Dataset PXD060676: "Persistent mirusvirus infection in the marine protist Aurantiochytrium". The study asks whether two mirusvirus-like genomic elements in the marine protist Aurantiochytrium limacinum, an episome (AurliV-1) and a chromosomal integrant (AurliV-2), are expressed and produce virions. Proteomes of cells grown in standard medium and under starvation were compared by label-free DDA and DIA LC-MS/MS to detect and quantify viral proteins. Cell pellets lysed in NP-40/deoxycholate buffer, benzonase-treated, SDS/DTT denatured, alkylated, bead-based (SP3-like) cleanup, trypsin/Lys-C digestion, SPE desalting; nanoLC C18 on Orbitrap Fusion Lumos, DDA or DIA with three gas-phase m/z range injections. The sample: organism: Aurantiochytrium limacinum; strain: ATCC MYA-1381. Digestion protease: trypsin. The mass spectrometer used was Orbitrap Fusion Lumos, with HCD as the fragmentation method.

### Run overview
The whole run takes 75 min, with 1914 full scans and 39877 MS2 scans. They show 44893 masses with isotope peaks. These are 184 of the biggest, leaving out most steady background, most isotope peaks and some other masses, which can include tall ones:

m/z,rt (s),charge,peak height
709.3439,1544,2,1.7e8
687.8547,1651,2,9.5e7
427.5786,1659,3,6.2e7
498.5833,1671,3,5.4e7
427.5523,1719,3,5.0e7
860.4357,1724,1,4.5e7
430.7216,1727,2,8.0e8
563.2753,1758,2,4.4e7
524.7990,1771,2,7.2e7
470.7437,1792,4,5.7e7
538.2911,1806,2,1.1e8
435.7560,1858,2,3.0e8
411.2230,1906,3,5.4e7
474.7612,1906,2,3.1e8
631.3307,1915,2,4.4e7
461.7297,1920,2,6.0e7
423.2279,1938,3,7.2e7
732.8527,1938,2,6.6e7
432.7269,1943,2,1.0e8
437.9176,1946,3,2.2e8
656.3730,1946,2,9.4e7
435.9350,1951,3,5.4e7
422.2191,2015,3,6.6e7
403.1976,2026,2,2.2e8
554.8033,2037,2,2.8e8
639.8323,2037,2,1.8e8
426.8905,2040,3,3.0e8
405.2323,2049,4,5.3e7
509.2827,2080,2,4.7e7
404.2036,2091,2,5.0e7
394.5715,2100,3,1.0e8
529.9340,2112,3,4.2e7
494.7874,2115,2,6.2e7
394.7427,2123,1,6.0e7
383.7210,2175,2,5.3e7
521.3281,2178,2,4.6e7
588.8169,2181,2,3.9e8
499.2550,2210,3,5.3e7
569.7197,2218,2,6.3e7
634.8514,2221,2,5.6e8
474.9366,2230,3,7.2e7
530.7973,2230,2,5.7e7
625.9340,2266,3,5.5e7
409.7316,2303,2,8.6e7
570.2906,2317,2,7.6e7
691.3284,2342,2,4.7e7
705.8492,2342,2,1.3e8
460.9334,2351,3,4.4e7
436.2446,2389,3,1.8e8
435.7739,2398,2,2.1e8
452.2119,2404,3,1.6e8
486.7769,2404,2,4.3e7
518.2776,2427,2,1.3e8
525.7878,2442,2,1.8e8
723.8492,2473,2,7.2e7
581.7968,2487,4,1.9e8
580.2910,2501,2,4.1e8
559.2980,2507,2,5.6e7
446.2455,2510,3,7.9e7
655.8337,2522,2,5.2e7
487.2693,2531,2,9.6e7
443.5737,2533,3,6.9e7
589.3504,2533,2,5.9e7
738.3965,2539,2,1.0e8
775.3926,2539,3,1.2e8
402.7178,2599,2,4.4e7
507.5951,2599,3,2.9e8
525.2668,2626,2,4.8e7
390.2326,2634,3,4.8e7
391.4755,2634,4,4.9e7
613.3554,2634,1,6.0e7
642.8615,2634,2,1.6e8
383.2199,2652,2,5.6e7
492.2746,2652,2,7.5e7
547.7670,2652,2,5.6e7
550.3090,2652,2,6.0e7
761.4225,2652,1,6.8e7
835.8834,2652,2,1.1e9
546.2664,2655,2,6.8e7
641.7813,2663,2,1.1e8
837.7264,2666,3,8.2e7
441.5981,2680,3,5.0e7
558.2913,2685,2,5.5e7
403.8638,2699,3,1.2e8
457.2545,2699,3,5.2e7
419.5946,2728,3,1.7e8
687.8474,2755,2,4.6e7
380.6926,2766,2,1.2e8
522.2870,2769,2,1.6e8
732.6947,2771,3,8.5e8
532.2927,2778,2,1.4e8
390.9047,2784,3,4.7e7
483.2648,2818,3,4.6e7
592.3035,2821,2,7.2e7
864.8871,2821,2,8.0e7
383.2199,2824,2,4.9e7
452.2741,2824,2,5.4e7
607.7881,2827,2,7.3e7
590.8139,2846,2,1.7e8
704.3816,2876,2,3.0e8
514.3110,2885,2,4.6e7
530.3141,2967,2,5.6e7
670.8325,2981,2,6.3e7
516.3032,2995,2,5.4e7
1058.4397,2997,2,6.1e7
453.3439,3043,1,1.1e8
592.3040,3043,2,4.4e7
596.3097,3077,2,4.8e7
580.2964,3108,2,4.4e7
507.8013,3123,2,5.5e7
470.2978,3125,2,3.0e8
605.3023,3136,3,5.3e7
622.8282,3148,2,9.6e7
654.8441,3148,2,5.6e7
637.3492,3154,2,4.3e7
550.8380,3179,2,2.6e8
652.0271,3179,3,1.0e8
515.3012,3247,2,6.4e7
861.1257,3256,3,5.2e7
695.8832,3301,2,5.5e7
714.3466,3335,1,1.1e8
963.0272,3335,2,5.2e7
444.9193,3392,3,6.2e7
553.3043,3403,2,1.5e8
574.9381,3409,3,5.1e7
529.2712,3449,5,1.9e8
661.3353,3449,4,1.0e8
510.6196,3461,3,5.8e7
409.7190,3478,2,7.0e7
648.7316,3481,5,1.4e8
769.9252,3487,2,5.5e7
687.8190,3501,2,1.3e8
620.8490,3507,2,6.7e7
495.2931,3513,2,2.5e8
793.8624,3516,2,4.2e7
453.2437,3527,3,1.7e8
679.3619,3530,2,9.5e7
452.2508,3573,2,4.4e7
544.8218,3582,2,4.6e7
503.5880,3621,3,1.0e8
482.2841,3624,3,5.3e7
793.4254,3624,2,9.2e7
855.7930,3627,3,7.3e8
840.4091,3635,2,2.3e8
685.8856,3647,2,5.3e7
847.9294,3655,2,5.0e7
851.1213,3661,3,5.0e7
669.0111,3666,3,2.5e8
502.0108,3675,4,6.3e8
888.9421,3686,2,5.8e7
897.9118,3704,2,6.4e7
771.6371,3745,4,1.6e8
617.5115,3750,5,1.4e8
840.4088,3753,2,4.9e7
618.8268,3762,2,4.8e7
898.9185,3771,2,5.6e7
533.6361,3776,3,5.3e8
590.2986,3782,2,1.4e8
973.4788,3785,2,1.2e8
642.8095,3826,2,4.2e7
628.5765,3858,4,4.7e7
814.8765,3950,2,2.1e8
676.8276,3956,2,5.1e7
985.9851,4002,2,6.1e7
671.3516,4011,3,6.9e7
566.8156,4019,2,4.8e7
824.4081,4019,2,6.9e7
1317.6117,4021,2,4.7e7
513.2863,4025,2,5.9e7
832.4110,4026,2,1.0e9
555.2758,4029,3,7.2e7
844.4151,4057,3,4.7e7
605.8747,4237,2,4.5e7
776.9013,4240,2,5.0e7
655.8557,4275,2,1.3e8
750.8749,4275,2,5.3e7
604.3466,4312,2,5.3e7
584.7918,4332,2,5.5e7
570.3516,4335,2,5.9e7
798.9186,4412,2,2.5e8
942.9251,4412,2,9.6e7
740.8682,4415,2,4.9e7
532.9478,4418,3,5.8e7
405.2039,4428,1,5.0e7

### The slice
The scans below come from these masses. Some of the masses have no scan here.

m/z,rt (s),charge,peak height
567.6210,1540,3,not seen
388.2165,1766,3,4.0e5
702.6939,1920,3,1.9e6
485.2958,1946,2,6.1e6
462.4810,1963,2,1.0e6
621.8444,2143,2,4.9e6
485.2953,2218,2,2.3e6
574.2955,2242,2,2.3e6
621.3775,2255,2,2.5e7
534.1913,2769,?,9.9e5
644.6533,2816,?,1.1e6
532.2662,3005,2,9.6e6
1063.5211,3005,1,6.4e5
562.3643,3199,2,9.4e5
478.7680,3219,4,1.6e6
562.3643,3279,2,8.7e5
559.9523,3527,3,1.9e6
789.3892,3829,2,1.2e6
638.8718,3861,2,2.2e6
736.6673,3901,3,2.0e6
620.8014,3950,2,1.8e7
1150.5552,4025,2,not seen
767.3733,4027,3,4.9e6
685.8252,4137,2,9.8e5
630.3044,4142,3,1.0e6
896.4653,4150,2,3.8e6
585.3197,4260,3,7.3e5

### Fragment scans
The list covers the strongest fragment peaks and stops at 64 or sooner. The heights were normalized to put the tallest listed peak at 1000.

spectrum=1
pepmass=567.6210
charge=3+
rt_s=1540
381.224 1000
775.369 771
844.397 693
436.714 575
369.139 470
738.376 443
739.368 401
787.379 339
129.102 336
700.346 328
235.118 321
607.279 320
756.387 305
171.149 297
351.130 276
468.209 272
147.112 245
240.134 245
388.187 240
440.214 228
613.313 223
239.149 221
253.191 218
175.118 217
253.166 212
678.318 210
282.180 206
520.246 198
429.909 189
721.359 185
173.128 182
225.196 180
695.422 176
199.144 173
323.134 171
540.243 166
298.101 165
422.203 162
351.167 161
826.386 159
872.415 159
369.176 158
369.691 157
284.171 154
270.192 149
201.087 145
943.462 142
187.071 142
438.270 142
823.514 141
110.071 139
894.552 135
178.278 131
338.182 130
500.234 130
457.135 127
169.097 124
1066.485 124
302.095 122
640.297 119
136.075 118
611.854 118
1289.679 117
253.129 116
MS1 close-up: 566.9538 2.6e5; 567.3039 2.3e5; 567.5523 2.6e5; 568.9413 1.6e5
Best candidate: QKVVDGEVGSSTMPHK via the M+2 peak, secure, 99%
Fragment ions:
147.112: y1
284.171: y2
381.224: y3
613.313: y5
700.346: y6
787.379: y7
844.397: y8
943.462: y9
756.387: b7
129.102: y1-H2O
826.386: y8-H2O
239.149: b2-H2O
240.134: b2-NH3
438.270: b4-NH3
738.376: b7-H2O
739.368: b7-NH3
369.691: b7-H2O^2
302.095: int. DGE
110.071: imm(H)

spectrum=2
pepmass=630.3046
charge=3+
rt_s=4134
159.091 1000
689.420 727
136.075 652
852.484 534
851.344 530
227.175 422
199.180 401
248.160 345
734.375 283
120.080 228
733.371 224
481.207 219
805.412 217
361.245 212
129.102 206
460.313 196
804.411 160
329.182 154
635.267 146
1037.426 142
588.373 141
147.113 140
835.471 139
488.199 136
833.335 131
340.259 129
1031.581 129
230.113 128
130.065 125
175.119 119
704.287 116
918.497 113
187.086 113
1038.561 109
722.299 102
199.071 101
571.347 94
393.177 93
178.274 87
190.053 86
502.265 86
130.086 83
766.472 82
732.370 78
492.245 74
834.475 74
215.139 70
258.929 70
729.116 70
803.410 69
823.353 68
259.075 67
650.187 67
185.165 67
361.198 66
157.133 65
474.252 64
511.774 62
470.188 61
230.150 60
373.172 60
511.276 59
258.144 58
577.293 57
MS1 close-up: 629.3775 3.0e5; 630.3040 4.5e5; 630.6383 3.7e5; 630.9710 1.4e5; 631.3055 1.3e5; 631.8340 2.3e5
Best candidate: KEDDFSEWYTQVITK, secure, 99%
Fragment ions:
147.113: y1
248.160: y2
361.245: y3
460.313: y4
588.373: y5
689.420: y6
852.484: y7
1038.561: y8
258.144: b2
373.172: b3
187.086: b3^2
488.199: b4
635.267: b5
722.299: b6
851.344: b7
1037.426: b8
129.102: y1-H2O
130.086: y1-NH3
571.347: y5-NH3
834.475: y7-H2O
511.276: y8-NH3^2
470.188: b4-H2O
704.287: b6-H2O
833.335: b7-H2O
230.150: a2
215.139: int. IT
230.113: int. TQ
329.182: int. TQV
393.177: int. YTQ
492.245: int. YTQV
120.080: imm(F)
136.075: imm(Y)
159.091: imm(W)
511.774: y8-NH3^2 iso1

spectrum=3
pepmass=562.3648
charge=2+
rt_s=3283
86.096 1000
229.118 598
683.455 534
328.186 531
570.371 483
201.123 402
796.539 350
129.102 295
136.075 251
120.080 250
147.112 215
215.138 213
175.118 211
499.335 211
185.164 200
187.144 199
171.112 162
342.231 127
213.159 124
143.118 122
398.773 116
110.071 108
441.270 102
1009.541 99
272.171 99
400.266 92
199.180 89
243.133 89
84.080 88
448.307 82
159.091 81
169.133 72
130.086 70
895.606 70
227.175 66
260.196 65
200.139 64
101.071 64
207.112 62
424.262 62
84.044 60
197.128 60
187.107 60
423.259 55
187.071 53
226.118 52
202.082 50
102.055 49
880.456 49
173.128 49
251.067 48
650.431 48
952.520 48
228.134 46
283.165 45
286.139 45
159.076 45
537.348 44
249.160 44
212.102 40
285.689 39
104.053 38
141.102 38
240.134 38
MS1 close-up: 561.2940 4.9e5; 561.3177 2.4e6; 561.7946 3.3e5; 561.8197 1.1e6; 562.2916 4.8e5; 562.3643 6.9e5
Best candidate: DLVILAVKPR, secure, 99%
Fragment ions:
175.118: y1
272.171: y2
400.266: y3
499.335: y4
570.371: y5
285.689: y5^2
683.455: y6
342.231: y6^2
796.539: y7
398.773: y7^2
895.606: y8
448.307: y8^2
229.118: b2
328.186: b3
441.270: b4
423.259: b4-H2O
201.123: a2
143.118: int. AV-CO
171.112: int. AV
185.164: int. LV-CO
199.180: int. IL-CO
213.159: int. LV
227.175: int. IL
84.080: imm(K-NH3)
86.096: imm(L/I)

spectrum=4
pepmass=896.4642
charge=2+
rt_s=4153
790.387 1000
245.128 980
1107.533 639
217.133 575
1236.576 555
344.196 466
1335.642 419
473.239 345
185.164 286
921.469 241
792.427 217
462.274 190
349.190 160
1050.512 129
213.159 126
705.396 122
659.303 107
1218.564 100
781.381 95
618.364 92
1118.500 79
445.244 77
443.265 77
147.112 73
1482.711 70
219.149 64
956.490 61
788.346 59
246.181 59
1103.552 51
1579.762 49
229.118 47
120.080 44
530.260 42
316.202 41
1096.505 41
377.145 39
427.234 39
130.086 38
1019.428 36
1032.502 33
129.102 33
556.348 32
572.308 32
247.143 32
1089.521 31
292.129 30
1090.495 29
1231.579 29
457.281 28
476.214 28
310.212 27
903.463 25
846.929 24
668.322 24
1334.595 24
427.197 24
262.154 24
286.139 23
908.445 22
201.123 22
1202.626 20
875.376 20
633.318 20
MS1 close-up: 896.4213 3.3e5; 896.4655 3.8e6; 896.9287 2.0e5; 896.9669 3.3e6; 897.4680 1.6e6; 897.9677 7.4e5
Best candidate: no peptide assigned

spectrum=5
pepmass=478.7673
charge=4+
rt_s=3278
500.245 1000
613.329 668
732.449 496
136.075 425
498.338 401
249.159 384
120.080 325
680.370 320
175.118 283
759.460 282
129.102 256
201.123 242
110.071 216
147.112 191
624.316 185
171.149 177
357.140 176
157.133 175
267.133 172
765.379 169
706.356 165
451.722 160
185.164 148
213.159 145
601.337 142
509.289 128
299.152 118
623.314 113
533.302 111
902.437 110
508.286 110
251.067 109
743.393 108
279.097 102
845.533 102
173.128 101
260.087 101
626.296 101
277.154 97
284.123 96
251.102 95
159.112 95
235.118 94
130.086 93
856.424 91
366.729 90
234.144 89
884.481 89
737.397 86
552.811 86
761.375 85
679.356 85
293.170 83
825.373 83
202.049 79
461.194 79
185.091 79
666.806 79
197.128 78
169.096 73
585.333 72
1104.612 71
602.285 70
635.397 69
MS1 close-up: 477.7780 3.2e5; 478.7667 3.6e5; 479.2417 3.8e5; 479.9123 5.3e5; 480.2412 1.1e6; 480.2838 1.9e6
Best candidate: LRDDLPPSGDLPHPLIR via the M+1 peak, secure, 99%
Fragment ions:
175.118: y1
498.338: y4
635.397: y5
732.449: y6
366.729: y6^2
845.533: y7
509.289: y9^2
1104.612: y10
552.811: y10^2
601.337: y11^2
500.245: b4
613.329: b5
585.333: a5
260.087: int. SGD
357.140: int. PSGD
110.071: imm(H)

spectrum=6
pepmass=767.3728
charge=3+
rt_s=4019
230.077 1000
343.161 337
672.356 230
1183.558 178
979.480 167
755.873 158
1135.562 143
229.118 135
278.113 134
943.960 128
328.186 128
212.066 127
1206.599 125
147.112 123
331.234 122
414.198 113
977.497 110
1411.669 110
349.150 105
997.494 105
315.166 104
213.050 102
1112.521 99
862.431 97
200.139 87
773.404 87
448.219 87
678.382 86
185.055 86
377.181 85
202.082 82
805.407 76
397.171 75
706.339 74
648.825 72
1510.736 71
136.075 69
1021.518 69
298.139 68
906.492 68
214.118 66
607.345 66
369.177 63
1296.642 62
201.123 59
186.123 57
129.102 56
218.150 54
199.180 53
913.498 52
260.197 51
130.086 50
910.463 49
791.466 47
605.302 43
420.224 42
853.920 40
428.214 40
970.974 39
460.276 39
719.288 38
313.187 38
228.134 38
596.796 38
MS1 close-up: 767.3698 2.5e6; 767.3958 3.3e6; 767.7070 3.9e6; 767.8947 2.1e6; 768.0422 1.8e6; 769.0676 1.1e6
Best candidate: no peptide assigned

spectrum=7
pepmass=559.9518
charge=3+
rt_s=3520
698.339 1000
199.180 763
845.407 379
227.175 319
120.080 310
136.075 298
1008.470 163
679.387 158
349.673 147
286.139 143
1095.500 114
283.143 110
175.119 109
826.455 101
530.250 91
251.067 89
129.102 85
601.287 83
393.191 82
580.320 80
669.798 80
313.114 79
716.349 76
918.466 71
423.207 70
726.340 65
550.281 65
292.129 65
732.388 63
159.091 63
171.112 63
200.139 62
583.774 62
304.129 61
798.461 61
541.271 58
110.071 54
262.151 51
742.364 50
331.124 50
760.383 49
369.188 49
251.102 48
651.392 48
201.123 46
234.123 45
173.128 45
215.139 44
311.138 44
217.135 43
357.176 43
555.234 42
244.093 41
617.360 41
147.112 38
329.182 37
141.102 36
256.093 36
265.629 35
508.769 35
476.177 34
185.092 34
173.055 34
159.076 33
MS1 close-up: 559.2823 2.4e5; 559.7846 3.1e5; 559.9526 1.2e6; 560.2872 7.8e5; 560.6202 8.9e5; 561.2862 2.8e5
Best candidate: IIIGDASYFPPQ(-nh3)MSR, uncertain, 40%
Fragment ions:
175.119: y1
262.151: y2
393.191: y3
601.287: y5
698.339: y6
349.673: y6^2
845.407: y7
423.207: y7^2
1008.470: y8
1095.500: y9
583.774: y10^2
669.798: y12^2
726.340: y13^2
227.175: b2
199.180: a2
159.076: int. AS
171.112: int. IG
173.055: int. GD
244.093: int. GDA
120.080: imm(F)
136.075: imm(Y)

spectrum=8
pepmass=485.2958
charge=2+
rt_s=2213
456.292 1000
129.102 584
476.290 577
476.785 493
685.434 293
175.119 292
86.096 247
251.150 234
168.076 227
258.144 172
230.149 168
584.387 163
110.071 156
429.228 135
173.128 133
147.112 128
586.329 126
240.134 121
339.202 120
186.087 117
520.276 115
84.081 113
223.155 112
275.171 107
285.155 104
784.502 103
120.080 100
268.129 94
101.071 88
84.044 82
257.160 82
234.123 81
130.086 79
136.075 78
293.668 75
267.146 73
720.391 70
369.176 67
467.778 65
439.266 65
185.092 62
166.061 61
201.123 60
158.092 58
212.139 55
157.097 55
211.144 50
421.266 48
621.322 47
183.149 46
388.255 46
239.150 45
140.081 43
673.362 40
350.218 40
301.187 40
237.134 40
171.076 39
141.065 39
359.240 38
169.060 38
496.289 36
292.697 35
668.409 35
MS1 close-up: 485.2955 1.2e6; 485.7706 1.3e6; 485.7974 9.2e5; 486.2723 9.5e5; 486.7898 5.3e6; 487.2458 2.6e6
Best candidate: QGVTKPAIR, secure, 99%
Fragment ions:
175.119: y1
359.240: y3
456.292: y4
584.387: y5
292.697: y5^2
685.434: y6
784.502: y7
421.266: y8^2
186.087: b2
285.155: b3
439.266: y4-NH3
668.409: y6-NH3
168.076: b2-H2O
169.060: b2-NH3
267.146: b3-H2O
268.129: b3-NH3
369.176: b4-NH3
496.289: b5-H2O
101.071: a1
158.092: a2
257.160: a3
476.290: prec-H2O^2
476.785: prec-NH3^2
129.102: int. GV-CO
157.097: int. GV
173.128: int. VT-CO
201.123: int. VT
212.139: int. TK-H2O
230.149: int. TK
240.134: int. GVT-H2O
258.144: int. GVT
84.044: imm(Q-NH3)
84.081: imm(K-NH3)
86.096: imm(L/I)

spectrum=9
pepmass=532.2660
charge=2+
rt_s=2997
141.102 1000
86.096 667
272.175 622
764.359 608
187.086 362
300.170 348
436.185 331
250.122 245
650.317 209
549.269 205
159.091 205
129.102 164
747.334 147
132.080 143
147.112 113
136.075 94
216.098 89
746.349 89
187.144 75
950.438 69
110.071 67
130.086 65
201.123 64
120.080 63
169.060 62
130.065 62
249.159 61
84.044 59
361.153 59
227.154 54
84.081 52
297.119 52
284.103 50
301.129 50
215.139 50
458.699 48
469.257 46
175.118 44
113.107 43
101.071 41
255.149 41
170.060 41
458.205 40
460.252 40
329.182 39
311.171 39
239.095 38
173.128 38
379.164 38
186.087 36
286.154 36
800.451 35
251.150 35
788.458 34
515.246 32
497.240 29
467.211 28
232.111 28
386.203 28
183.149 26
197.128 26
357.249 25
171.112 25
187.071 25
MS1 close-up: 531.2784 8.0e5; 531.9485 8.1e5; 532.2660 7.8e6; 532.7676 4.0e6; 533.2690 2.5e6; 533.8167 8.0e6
Best candidate: LWNTLGECK, secure, 99%
Fragment ions:
147.112: y1
250.122: y2
379.164: y3
436.185: y4
549.269: y5
650.317: y6
764.359: y7
950.438: y8
300.170: b2
129.102: y1-H2O
130.086: y1-NH3
232.111: y2-H2O
361.153: y3-H2O
746.349: y7-H2O
747.334: y7-NH3
467.211: y8-NH3^2
272.175: a2
169.060: int. GE-H2O
171.112: int. LG
187.071: int. GE
187.144: int. TL-CO
197.128: int. TL-H2O
215.139: int. TL
216.098: int. NT
301.129: int. WN
311.171: int. NTL-H2O
329.182: int. NTL
386.203: int. NTLG
84.044: imm(E-H2O)
84.081: imm(K-NH3)
86.096: imm(L/I)
159.091: imm(W)

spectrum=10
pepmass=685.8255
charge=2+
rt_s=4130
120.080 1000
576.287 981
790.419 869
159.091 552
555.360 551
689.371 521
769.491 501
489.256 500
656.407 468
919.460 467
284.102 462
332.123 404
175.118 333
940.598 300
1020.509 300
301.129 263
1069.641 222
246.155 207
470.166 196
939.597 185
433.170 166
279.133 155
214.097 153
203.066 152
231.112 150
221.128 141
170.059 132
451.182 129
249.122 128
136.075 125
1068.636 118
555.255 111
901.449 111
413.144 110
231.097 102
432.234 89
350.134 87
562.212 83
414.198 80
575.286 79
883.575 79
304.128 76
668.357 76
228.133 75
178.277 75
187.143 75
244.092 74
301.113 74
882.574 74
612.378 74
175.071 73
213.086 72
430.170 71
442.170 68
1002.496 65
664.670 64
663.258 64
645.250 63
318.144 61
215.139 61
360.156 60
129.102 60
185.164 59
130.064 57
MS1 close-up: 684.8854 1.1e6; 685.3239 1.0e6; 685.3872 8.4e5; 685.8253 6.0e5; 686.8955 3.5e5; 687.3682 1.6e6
Best candidate: DSFTETLSGWAR via the M+1 peak, secure, 99%
Fragment ions:
175.118: y1
246.155: y2
432.234: y3
489.256: y4
576.287: y5
689.371: y6
790.419: y7
919.460: y8
1020.509: y9
203.066: b2
350.134: b3
451.182: b4
901.449: y8-H2O
1002.496: y9-H2O
575.286: y10-H2O^2
332.123: b3-H2O
433.170: b4-H2O
562.212: b5-H2O
663.258: b6-H2O
175.071: a2
187.143: int. TL-CO
213.086: int. TE-H2O
215.139: int. TL
221.128: int. FT-CO
231.097: int. TE
231.112: int. FT-H2O
249.122: int. FT
120.080: imm(F)
159.091: imm(W)

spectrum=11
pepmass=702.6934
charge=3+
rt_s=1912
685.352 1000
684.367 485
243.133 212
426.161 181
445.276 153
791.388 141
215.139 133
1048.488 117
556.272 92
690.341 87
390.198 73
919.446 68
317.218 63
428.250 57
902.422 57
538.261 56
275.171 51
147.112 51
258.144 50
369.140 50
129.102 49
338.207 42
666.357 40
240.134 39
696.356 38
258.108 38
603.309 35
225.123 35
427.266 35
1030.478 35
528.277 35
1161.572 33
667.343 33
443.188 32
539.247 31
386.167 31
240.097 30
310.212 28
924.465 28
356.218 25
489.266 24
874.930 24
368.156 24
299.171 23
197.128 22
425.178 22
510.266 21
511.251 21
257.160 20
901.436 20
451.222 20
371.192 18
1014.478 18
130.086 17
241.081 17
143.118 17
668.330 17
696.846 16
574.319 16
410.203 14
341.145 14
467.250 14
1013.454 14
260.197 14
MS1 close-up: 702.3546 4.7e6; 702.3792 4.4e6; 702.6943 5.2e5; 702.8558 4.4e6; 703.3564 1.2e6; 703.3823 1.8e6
Best candidate: EKVNEIHLQTAHDSNLEK via the M+1 peak, probable, 85%
Fragment ions:
147.112: y1
1014.478: y9
696.846: y12^2
874.930: y15^2
924.465: y16^2
258.144: b2
129.102: y1-H2O
130.086: y1-NH3
240.134: b2-H2O
696.356: prec-H2O^3

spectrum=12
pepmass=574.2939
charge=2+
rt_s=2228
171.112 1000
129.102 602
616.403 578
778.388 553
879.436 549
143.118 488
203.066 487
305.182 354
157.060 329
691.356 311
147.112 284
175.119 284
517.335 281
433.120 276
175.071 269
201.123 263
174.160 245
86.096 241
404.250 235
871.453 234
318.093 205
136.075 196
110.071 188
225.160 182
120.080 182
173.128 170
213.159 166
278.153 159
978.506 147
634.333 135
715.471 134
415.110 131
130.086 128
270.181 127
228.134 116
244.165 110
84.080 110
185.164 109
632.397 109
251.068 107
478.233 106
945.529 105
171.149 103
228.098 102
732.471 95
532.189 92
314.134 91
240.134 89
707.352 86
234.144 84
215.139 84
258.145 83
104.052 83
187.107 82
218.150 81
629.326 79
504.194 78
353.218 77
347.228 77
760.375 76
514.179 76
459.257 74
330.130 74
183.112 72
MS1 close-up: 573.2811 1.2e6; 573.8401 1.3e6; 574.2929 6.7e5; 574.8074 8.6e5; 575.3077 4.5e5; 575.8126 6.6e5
Best candidate: SDDDVVIVSAK, secure, 99%
Fragment ions:
147.112: y1
218.150: y2
305.182: y3
404.250: y4
517.335: y5
616.403: y6
715.471: y7
945.529: y9
203.066: b2
318.093: b3
433.120: b4
532.189: b5
129.102: y1-H2O
130.086: y1-NH3
201.123: y2-NH3
415.110: b4-H2O
514.179: b5-H2O
175.071: a2
504.194: a5
240.134: int. VSA-H2O
258.145: int. VSA
330.130: int. DDV
84.080: imm(K-NH3)
86.096: imm(L/I)

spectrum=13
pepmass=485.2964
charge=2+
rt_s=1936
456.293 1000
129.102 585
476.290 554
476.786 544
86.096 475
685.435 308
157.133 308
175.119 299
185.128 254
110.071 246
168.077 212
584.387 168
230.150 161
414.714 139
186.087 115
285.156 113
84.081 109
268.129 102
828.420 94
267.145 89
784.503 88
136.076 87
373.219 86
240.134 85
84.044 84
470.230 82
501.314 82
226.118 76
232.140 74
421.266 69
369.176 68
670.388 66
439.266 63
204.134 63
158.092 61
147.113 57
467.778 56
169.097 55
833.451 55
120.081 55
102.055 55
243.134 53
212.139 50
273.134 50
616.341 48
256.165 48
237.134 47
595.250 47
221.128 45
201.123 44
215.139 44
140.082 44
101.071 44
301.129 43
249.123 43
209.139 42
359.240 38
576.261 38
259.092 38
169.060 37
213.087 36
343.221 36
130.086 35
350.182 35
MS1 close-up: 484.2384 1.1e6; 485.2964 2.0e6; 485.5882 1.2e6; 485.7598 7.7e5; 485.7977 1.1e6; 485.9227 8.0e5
Same precursor as scan 8, but 5 min earlier. The peaks in common include that scan's b3, y1, y3, y4, y5, y6, y7 and y8^2.
Best candidate: QGVTKPAIR, secure, 99%
Fragment ions:
175.119: y1
359.240: y3
456.293: y4
584.387: y5
685.435: y6
343.221: y6^2
784.503: y7
421.266: y8^2
186.087: b2
285.156: b3
439.266: y4-NH3
168.077: b2-H2O
169.060: b2-NH3
267.145: b3-H2O
268.129: b3-NH3
369.176: b4-NH3
101.071: a1
158.092: a2
476.290: prec-H2O^2
476.786: prec-NH3^2
157.133: int. AI-CO
169.097: int. PA
185.128: int. AI
201.123: int. VT
212.139: int. TK-H2O
230.150: int. TK
84.044: imm(Q-NH3)
84.081: imm(K-NH3)
86.096: imm(L/I)

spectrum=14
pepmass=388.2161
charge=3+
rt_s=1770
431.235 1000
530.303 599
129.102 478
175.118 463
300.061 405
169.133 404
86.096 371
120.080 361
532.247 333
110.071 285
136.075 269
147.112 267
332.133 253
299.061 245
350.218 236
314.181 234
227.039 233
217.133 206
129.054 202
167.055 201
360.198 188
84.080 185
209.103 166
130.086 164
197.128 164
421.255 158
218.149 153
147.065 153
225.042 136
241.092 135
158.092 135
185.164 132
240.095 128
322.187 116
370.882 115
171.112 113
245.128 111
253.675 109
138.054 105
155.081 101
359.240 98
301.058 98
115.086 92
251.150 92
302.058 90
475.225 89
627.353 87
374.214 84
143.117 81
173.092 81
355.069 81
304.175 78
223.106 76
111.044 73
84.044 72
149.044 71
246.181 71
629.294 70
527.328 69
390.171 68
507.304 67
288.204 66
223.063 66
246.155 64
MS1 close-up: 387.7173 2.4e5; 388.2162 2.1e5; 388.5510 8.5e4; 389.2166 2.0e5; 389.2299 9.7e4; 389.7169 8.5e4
Best candidate: VLHALPGDNAR, secure, 99%
Fragment ions:
175.118: y1
246.155: y2
360.198: y3
475.225: y4
532.247: y5
629.294: y6
350.218: b3
421.255: b4
158.092: y1-NH3
185.164: a2
322.187: int. LHA
86.096: imm(L/I)
110.071: imm(H)

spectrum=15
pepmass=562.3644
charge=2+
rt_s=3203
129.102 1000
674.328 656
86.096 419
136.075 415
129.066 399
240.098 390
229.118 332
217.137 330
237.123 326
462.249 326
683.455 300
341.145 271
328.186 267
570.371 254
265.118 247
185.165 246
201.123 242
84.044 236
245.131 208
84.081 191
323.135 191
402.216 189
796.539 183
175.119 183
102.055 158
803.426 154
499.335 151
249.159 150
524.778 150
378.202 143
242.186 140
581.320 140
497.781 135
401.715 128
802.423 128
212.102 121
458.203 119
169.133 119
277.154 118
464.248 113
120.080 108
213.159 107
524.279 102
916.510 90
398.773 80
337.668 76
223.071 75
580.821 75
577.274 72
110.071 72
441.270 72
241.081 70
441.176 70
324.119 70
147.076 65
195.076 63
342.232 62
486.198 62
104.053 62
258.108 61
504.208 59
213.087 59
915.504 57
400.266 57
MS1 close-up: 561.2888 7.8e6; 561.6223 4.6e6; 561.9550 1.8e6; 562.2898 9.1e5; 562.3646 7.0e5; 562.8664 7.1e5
The same precursor as scan 3. Shared peaks include that scan's y1, y3, y4, y5, y6, y6^2, y7 and y7^2.
Best candidate: DLVILAVKPR, secure, 99%
Fragment ions:
175.119: y1
400.266: y3
499.335: y4
570.371: y5
683.455: y6
342.232: y6^2
796.539: y7
398.773: y7^2
229.118: b2
328.186: b3
441.270: b4
201.123: a2
84.081: imm(K-NH3)
86.096: imm(L/I)

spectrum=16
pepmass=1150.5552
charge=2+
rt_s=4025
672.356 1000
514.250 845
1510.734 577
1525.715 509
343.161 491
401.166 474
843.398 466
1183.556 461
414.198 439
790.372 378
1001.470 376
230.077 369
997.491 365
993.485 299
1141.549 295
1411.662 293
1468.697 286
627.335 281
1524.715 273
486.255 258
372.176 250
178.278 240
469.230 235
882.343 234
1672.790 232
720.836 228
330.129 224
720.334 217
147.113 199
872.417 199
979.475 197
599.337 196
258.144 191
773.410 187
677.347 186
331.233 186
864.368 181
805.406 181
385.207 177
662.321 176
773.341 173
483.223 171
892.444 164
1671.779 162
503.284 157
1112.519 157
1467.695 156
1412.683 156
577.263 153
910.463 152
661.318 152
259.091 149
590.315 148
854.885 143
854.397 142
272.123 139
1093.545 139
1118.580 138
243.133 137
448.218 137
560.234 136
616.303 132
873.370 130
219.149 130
Best candidate: DNIAYNVVDIADSHSPED(me)LAK, outside chance, 15% or DNIAYNVVDIADSHSPE(me)DLAK, outside chance, 10%
Positional isomers that this scan does not fully resolve.
Fragment ions under the best match:
147.113: y1
331.233: y3
773.410: y7
910.463: y8
997.491: y9
1112.519: y10
1183.556: y11
1411.662: y13
1510.734: y14
805.406: y15^2
979.475: y18^2
230.077: b2
343.161: b3
414.198: b4
577.263: b5
790.372: b7
892.444: y8-H2O
560.234: b5-NH3
773.341: b7-NH3
872.417: b8-NH3
1141.549: prec-H2O^2
372.176: int. ED(me)L
448.218: int. AYNV
469.230: int. PED(me)L

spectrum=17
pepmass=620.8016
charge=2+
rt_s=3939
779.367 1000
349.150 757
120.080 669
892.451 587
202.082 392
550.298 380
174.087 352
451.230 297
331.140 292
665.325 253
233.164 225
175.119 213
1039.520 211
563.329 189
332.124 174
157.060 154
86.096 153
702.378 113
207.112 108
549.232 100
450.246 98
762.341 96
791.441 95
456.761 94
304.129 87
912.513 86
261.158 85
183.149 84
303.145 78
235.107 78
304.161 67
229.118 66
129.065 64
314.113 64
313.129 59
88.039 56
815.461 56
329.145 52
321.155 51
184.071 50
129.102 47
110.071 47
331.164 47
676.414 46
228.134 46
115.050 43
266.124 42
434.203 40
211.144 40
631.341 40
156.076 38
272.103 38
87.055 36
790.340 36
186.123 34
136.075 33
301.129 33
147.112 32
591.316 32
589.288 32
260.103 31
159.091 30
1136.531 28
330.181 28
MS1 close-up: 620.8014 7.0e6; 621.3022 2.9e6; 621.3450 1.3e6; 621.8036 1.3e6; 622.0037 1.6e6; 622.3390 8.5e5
Best candidate: NSFINDVFER, secure, 99%
Fragment ions:
175.119: y1
304.161: y2
451.230: y3
550.298: y4
665.325: y5
779.367: y6
892.451: y7
1039.520: y8
202.082: b2
349.150: b3
434.203: y3-NH3
762.341: y6-NH3
184.071: b2-H2O
331.140: b3-H2O
332.124: b3-NH3
87.055: a1
174.087: a2
321.155: a3
207.112: int. SF-CO
228.134: int. IN
233.164: int. FI-CO
235.107: int. SF
261.158: int. FI
329.145: int. NDV
86.096: imm(L/I)
88.039: imm(D)
120.080: imm(F)

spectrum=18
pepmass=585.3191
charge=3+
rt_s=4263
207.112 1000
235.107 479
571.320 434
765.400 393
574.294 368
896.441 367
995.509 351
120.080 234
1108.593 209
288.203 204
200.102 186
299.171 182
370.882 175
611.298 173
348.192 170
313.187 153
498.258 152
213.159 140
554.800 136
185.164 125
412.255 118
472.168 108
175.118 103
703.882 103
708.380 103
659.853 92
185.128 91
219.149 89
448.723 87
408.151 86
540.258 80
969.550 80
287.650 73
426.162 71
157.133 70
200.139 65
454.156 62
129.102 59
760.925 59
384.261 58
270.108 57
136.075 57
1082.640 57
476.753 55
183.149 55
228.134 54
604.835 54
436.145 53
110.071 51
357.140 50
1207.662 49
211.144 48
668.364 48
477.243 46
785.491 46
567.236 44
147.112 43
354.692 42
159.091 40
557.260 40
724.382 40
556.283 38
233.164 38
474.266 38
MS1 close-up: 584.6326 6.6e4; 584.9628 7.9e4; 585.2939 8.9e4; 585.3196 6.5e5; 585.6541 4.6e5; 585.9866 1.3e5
Best candidate: SFLAQVIVMGHPGEIR, secure, 99%
Fragment ions:
175.118: y1
288.203: y2
474.266: y4
571.320: y5
708.380: y6
354.692: y6^2
765.400: y7
896.441: y8
448.723: y8^2
995.509: y9
498.258: y9^2
1108.593: y10
554.800: y10^2
1207.662: y11
668.364: y12^2
703.882: y13^2
235.107: b2
348.192: b3
659.853: y12-NH3^2
207.112: a2
157.133: int. LA-CO
185.128: int. LA
185.164: int. VI-CO
200.102: int. AQ
200.139: int. QV-CO
213.159: int. VI
228.134: int. QV
299.171: int. AQV
313.187: int. LAQ
412.255: int. LAQV
110.071: imm(H)
120.080: imm(F)

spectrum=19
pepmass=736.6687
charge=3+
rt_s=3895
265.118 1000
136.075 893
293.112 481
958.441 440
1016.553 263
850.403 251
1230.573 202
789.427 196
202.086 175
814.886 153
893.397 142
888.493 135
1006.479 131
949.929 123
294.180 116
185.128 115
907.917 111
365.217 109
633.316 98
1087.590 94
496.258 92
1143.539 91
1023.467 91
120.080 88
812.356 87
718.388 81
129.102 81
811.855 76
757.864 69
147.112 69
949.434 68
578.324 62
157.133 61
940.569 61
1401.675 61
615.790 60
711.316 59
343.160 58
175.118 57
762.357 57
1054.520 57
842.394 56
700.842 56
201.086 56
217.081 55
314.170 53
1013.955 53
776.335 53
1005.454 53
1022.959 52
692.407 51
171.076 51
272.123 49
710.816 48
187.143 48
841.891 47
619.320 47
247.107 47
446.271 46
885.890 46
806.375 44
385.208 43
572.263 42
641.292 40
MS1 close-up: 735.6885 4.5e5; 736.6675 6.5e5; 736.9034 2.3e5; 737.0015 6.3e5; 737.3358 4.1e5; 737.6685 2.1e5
Best candidate: no reliable match

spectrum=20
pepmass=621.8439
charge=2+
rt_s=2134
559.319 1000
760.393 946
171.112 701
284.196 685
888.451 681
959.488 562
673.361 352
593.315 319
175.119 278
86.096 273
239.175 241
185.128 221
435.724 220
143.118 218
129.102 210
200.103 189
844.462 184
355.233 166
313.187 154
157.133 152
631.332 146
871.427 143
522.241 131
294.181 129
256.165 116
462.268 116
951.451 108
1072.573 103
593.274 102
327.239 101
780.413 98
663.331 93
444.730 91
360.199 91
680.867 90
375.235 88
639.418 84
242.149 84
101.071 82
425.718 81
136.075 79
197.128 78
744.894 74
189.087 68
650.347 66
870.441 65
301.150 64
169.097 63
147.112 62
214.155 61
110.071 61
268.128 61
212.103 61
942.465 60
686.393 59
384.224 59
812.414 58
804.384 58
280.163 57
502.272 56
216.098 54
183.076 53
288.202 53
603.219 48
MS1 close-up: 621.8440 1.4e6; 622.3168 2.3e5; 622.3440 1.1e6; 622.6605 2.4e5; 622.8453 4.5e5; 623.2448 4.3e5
Best candidate: VALAQSNPSSLR, secure, 99%
Fragment ions:
175.119: y1
288.202: y2
375.235: y3
462.268: y4
559.319: y5
673.361: y6
760.393: y7
888.451: y8
444.730: y8^2
959.488: y9
1072.573: y10
171.112: b2
284.196: b3
355.233: b4
870.441: y8-H2O
871.427: y8-NH3
435.724: y8-H2O^2
942.465: y9-NH3
143.118: a2
327.239: a4
157.133: int. AL-CO
185.128: int. AL
200.103: int. AQ
212.103: int. NP
216.098: int. QS
256.165: int. ALA
313.187: int. LAQ
384.224: int. ALAQ
86.096: imm(L/I)
101.071: imm(Q)

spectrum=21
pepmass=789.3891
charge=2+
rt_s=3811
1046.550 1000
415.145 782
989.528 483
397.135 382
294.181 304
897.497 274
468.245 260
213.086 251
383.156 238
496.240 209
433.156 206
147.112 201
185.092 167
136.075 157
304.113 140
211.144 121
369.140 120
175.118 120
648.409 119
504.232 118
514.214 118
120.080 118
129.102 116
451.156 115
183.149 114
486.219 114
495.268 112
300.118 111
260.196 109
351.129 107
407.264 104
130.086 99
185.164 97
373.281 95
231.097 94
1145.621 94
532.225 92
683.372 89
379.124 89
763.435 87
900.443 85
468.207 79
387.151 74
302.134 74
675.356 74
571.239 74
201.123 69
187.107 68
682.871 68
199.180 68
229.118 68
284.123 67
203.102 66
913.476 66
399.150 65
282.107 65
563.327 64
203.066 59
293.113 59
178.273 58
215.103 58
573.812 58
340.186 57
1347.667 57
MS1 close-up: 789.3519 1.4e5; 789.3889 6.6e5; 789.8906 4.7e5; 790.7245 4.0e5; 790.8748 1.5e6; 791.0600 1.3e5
Best candidate: unidentified

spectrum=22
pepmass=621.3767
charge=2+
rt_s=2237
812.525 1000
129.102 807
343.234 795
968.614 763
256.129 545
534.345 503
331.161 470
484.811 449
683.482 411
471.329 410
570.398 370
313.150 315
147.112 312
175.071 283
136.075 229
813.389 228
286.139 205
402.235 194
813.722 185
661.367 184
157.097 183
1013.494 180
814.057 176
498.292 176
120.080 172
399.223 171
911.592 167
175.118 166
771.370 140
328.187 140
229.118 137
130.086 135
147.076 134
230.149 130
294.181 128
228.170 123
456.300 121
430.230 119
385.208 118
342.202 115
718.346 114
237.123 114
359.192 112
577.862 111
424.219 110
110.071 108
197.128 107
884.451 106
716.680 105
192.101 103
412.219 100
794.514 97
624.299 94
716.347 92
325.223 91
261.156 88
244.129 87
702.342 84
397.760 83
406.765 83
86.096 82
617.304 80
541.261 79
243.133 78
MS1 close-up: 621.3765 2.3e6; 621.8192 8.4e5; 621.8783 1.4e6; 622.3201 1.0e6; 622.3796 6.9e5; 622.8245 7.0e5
Best candidate: unidentified

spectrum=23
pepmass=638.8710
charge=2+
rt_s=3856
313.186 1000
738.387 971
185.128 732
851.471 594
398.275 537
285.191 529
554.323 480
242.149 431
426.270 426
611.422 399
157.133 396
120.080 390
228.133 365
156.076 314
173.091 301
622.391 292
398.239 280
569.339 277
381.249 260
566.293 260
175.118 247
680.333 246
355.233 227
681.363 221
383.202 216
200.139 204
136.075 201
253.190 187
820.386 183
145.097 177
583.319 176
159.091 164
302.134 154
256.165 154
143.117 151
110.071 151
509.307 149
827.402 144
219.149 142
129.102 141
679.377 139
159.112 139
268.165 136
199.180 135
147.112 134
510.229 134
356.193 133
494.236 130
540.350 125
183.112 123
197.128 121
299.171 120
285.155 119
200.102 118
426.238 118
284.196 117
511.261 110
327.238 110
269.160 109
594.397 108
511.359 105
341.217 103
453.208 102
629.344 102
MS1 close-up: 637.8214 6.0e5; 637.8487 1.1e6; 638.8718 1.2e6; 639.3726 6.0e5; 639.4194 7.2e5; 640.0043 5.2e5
Best candidate: IAAGILGGIQNLH, secure, 99%
Fragment ions:
156.076: y1
269.160: y2
383.202: y3
511.261: y4
681.363: y6
738.387: y7
851.471: y8
426.238: y8^2
185.128: b2
256.165: b3
313.186: b4
426.270: b5
494.236: y4-NH3
157.133: a2
285.191: a4
398.275: a5
200.102: int. AAG
228.133: int. LGG
242.149: int. AGI
284.196: int. GIL
299.171: int. GIQ
341.217: int. GILG
355.233: int. AGIL
356.193: int. IQN
110.071: imm(H)

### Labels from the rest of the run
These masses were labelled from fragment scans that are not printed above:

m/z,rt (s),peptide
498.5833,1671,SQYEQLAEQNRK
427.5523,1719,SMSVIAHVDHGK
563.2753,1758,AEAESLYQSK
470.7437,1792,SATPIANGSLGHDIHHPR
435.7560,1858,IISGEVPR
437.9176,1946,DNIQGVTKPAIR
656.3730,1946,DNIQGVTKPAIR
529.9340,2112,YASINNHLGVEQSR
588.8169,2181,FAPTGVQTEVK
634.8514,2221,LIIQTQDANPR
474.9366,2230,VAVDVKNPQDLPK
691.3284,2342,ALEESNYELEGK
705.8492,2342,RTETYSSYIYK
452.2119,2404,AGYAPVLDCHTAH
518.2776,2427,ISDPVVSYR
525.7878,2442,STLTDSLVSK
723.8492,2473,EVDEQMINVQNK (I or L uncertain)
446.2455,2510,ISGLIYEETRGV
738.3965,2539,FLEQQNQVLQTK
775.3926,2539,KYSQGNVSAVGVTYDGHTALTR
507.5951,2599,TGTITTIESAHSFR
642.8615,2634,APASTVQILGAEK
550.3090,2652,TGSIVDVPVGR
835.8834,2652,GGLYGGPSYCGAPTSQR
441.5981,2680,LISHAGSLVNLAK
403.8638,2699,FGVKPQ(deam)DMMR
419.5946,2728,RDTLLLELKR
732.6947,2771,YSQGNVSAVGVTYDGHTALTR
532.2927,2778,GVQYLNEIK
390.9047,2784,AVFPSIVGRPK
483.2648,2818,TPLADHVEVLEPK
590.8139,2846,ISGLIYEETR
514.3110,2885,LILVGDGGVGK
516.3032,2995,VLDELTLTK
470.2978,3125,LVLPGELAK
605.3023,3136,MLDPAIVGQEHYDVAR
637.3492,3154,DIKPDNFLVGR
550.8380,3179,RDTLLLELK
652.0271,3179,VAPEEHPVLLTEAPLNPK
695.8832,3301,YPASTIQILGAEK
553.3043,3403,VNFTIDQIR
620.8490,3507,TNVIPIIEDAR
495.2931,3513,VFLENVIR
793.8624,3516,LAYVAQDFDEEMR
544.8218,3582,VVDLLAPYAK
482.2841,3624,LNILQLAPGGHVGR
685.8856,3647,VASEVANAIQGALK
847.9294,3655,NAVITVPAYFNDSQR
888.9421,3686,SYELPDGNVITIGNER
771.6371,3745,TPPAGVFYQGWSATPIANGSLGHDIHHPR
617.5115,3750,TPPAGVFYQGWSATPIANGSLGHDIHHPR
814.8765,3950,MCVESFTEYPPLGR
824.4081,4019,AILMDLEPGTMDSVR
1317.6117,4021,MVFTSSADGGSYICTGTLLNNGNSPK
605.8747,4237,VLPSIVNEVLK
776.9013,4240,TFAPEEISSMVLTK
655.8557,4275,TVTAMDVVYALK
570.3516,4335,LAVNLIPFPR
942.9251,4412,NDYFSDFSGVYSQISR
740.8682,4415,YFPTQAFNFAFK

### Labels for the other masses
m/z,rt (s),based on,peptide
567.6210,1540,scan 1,QKVVDGEVGSSTMPHK via the M+2 peak
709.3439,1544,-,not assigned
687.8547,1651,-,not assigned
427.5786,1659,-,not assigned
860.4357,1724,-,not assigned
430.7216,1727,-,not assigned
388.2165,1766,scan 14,VLHALPGDNAR
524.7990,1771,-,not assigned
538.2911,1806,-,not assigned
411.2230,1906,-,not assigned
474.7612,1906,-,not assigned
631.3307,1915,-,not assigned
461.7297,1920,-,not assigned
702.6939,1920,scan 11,EKVNEIHLQTAHDSNLEK via the M+1 peak
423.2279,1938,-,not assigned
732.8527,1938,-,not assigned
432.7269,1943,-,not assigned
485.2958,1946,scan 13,QGVTKPAIR
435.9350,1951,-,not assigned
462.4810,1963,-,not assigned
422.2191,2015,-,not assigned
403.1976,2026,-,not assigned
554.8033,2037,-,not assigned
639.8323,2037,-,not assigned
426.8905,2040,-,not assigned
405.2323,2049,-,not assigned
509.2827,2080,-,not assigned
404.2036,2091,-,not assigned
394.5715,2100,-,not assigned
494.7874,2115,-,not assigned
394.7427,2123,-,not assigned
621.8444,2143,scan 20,VALAQSNPSSLR
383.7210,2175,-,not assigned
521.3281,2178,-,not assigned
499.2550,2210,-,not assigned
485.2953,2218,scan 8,QGVTKPAIR
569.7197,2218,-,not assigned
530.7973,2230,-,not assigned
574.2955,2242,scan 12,SDDDVVIVSAK
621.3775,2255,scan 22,not assigned
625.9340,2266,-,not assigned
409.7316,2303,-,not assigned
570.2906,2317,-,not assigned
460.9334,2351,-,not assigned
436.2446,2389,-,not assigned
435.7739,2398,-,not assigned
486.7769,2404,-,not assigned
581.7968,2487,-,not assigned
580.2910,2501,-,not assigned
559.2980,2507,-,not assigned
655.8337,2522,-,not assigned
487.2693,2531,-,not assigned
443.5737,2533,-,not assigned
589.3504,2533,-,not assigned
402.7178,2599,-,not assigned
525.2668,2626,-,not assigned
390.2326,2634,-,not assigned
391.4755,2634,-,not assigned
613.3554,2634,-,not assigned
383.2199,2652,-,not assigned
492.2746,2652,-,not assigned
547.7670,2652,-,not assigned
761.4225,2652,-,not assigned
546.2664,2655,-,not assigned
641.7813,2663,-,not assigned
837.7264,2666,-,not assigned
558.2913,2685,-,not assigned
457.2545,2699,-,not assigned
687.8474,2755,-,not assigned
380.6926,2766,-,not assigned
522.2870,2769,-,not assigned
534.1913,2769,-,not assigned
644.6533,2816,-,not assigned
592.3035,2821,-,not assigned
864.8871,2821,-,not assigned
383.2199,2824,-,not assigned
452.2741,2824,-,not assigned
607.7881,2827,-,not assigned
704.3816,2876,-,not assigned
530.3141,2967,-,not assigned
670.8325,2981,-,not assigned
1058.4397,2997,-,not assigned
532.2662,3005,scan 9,LWNTLGECK
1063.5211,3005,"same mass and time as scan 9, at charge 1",LWNTLGECK
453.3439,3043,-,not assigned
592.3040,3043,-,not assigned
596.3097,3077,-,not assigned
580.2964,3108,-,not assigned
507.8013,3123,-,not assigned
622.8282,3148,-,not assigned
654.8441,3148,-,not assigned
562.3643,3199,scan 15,DLVILAVKPR
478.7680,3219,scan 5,LRDDLPPSGDLPHPLIR via the M+1 peak
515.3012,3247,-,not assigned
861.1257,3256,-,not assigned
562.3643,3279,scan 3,DLVILAVKPR
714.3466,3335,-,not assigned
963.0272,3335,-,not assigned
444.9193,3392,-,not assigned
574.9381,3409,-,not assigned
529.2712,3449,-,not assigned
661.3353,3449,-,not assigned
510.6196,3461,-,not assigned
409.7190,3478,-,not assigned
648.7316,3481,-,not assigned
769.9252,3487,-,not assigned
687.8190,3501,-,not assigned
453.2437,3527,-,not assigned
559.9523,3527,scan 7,IIIGDASYFPPQ(-nh3)MSR (only a guess)
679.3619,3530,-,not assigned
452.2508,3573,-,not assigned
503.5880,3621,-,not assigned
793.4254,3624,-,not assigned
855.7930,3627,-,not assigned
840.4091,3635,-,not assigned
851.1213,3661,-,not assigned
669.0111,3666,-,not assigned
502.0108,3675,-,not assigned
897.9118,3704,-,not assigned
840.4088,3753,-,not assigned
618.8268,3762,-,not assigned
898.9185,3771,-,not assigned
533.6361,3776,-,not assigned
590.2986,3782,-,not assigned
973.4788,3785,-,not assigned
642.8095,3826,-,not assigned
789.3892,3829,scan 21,not assigned
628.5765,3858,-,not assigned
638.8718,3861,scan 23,IAAGILGGIQNLH
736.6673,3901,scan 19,not assigned
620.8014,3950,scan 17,NSFINDVFER
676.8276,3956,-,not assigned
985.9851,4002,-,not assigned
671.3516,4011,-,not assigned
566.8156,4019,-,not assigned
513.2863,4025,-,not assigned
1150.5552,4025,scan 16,DNIAYNVVDIADSHSPED(me)LAK (only a guess)
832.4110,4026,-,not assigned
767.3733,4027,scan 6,not assigned
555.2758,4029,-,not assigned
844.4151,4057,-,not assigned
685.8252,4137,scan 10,DSFTETLSGWAR via the M+1 peak
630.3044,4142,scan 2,KEDDFSEWYTQVITK
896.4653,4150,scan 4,not assigned
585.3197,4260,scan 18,SFLAQVIVMGHPGEIR
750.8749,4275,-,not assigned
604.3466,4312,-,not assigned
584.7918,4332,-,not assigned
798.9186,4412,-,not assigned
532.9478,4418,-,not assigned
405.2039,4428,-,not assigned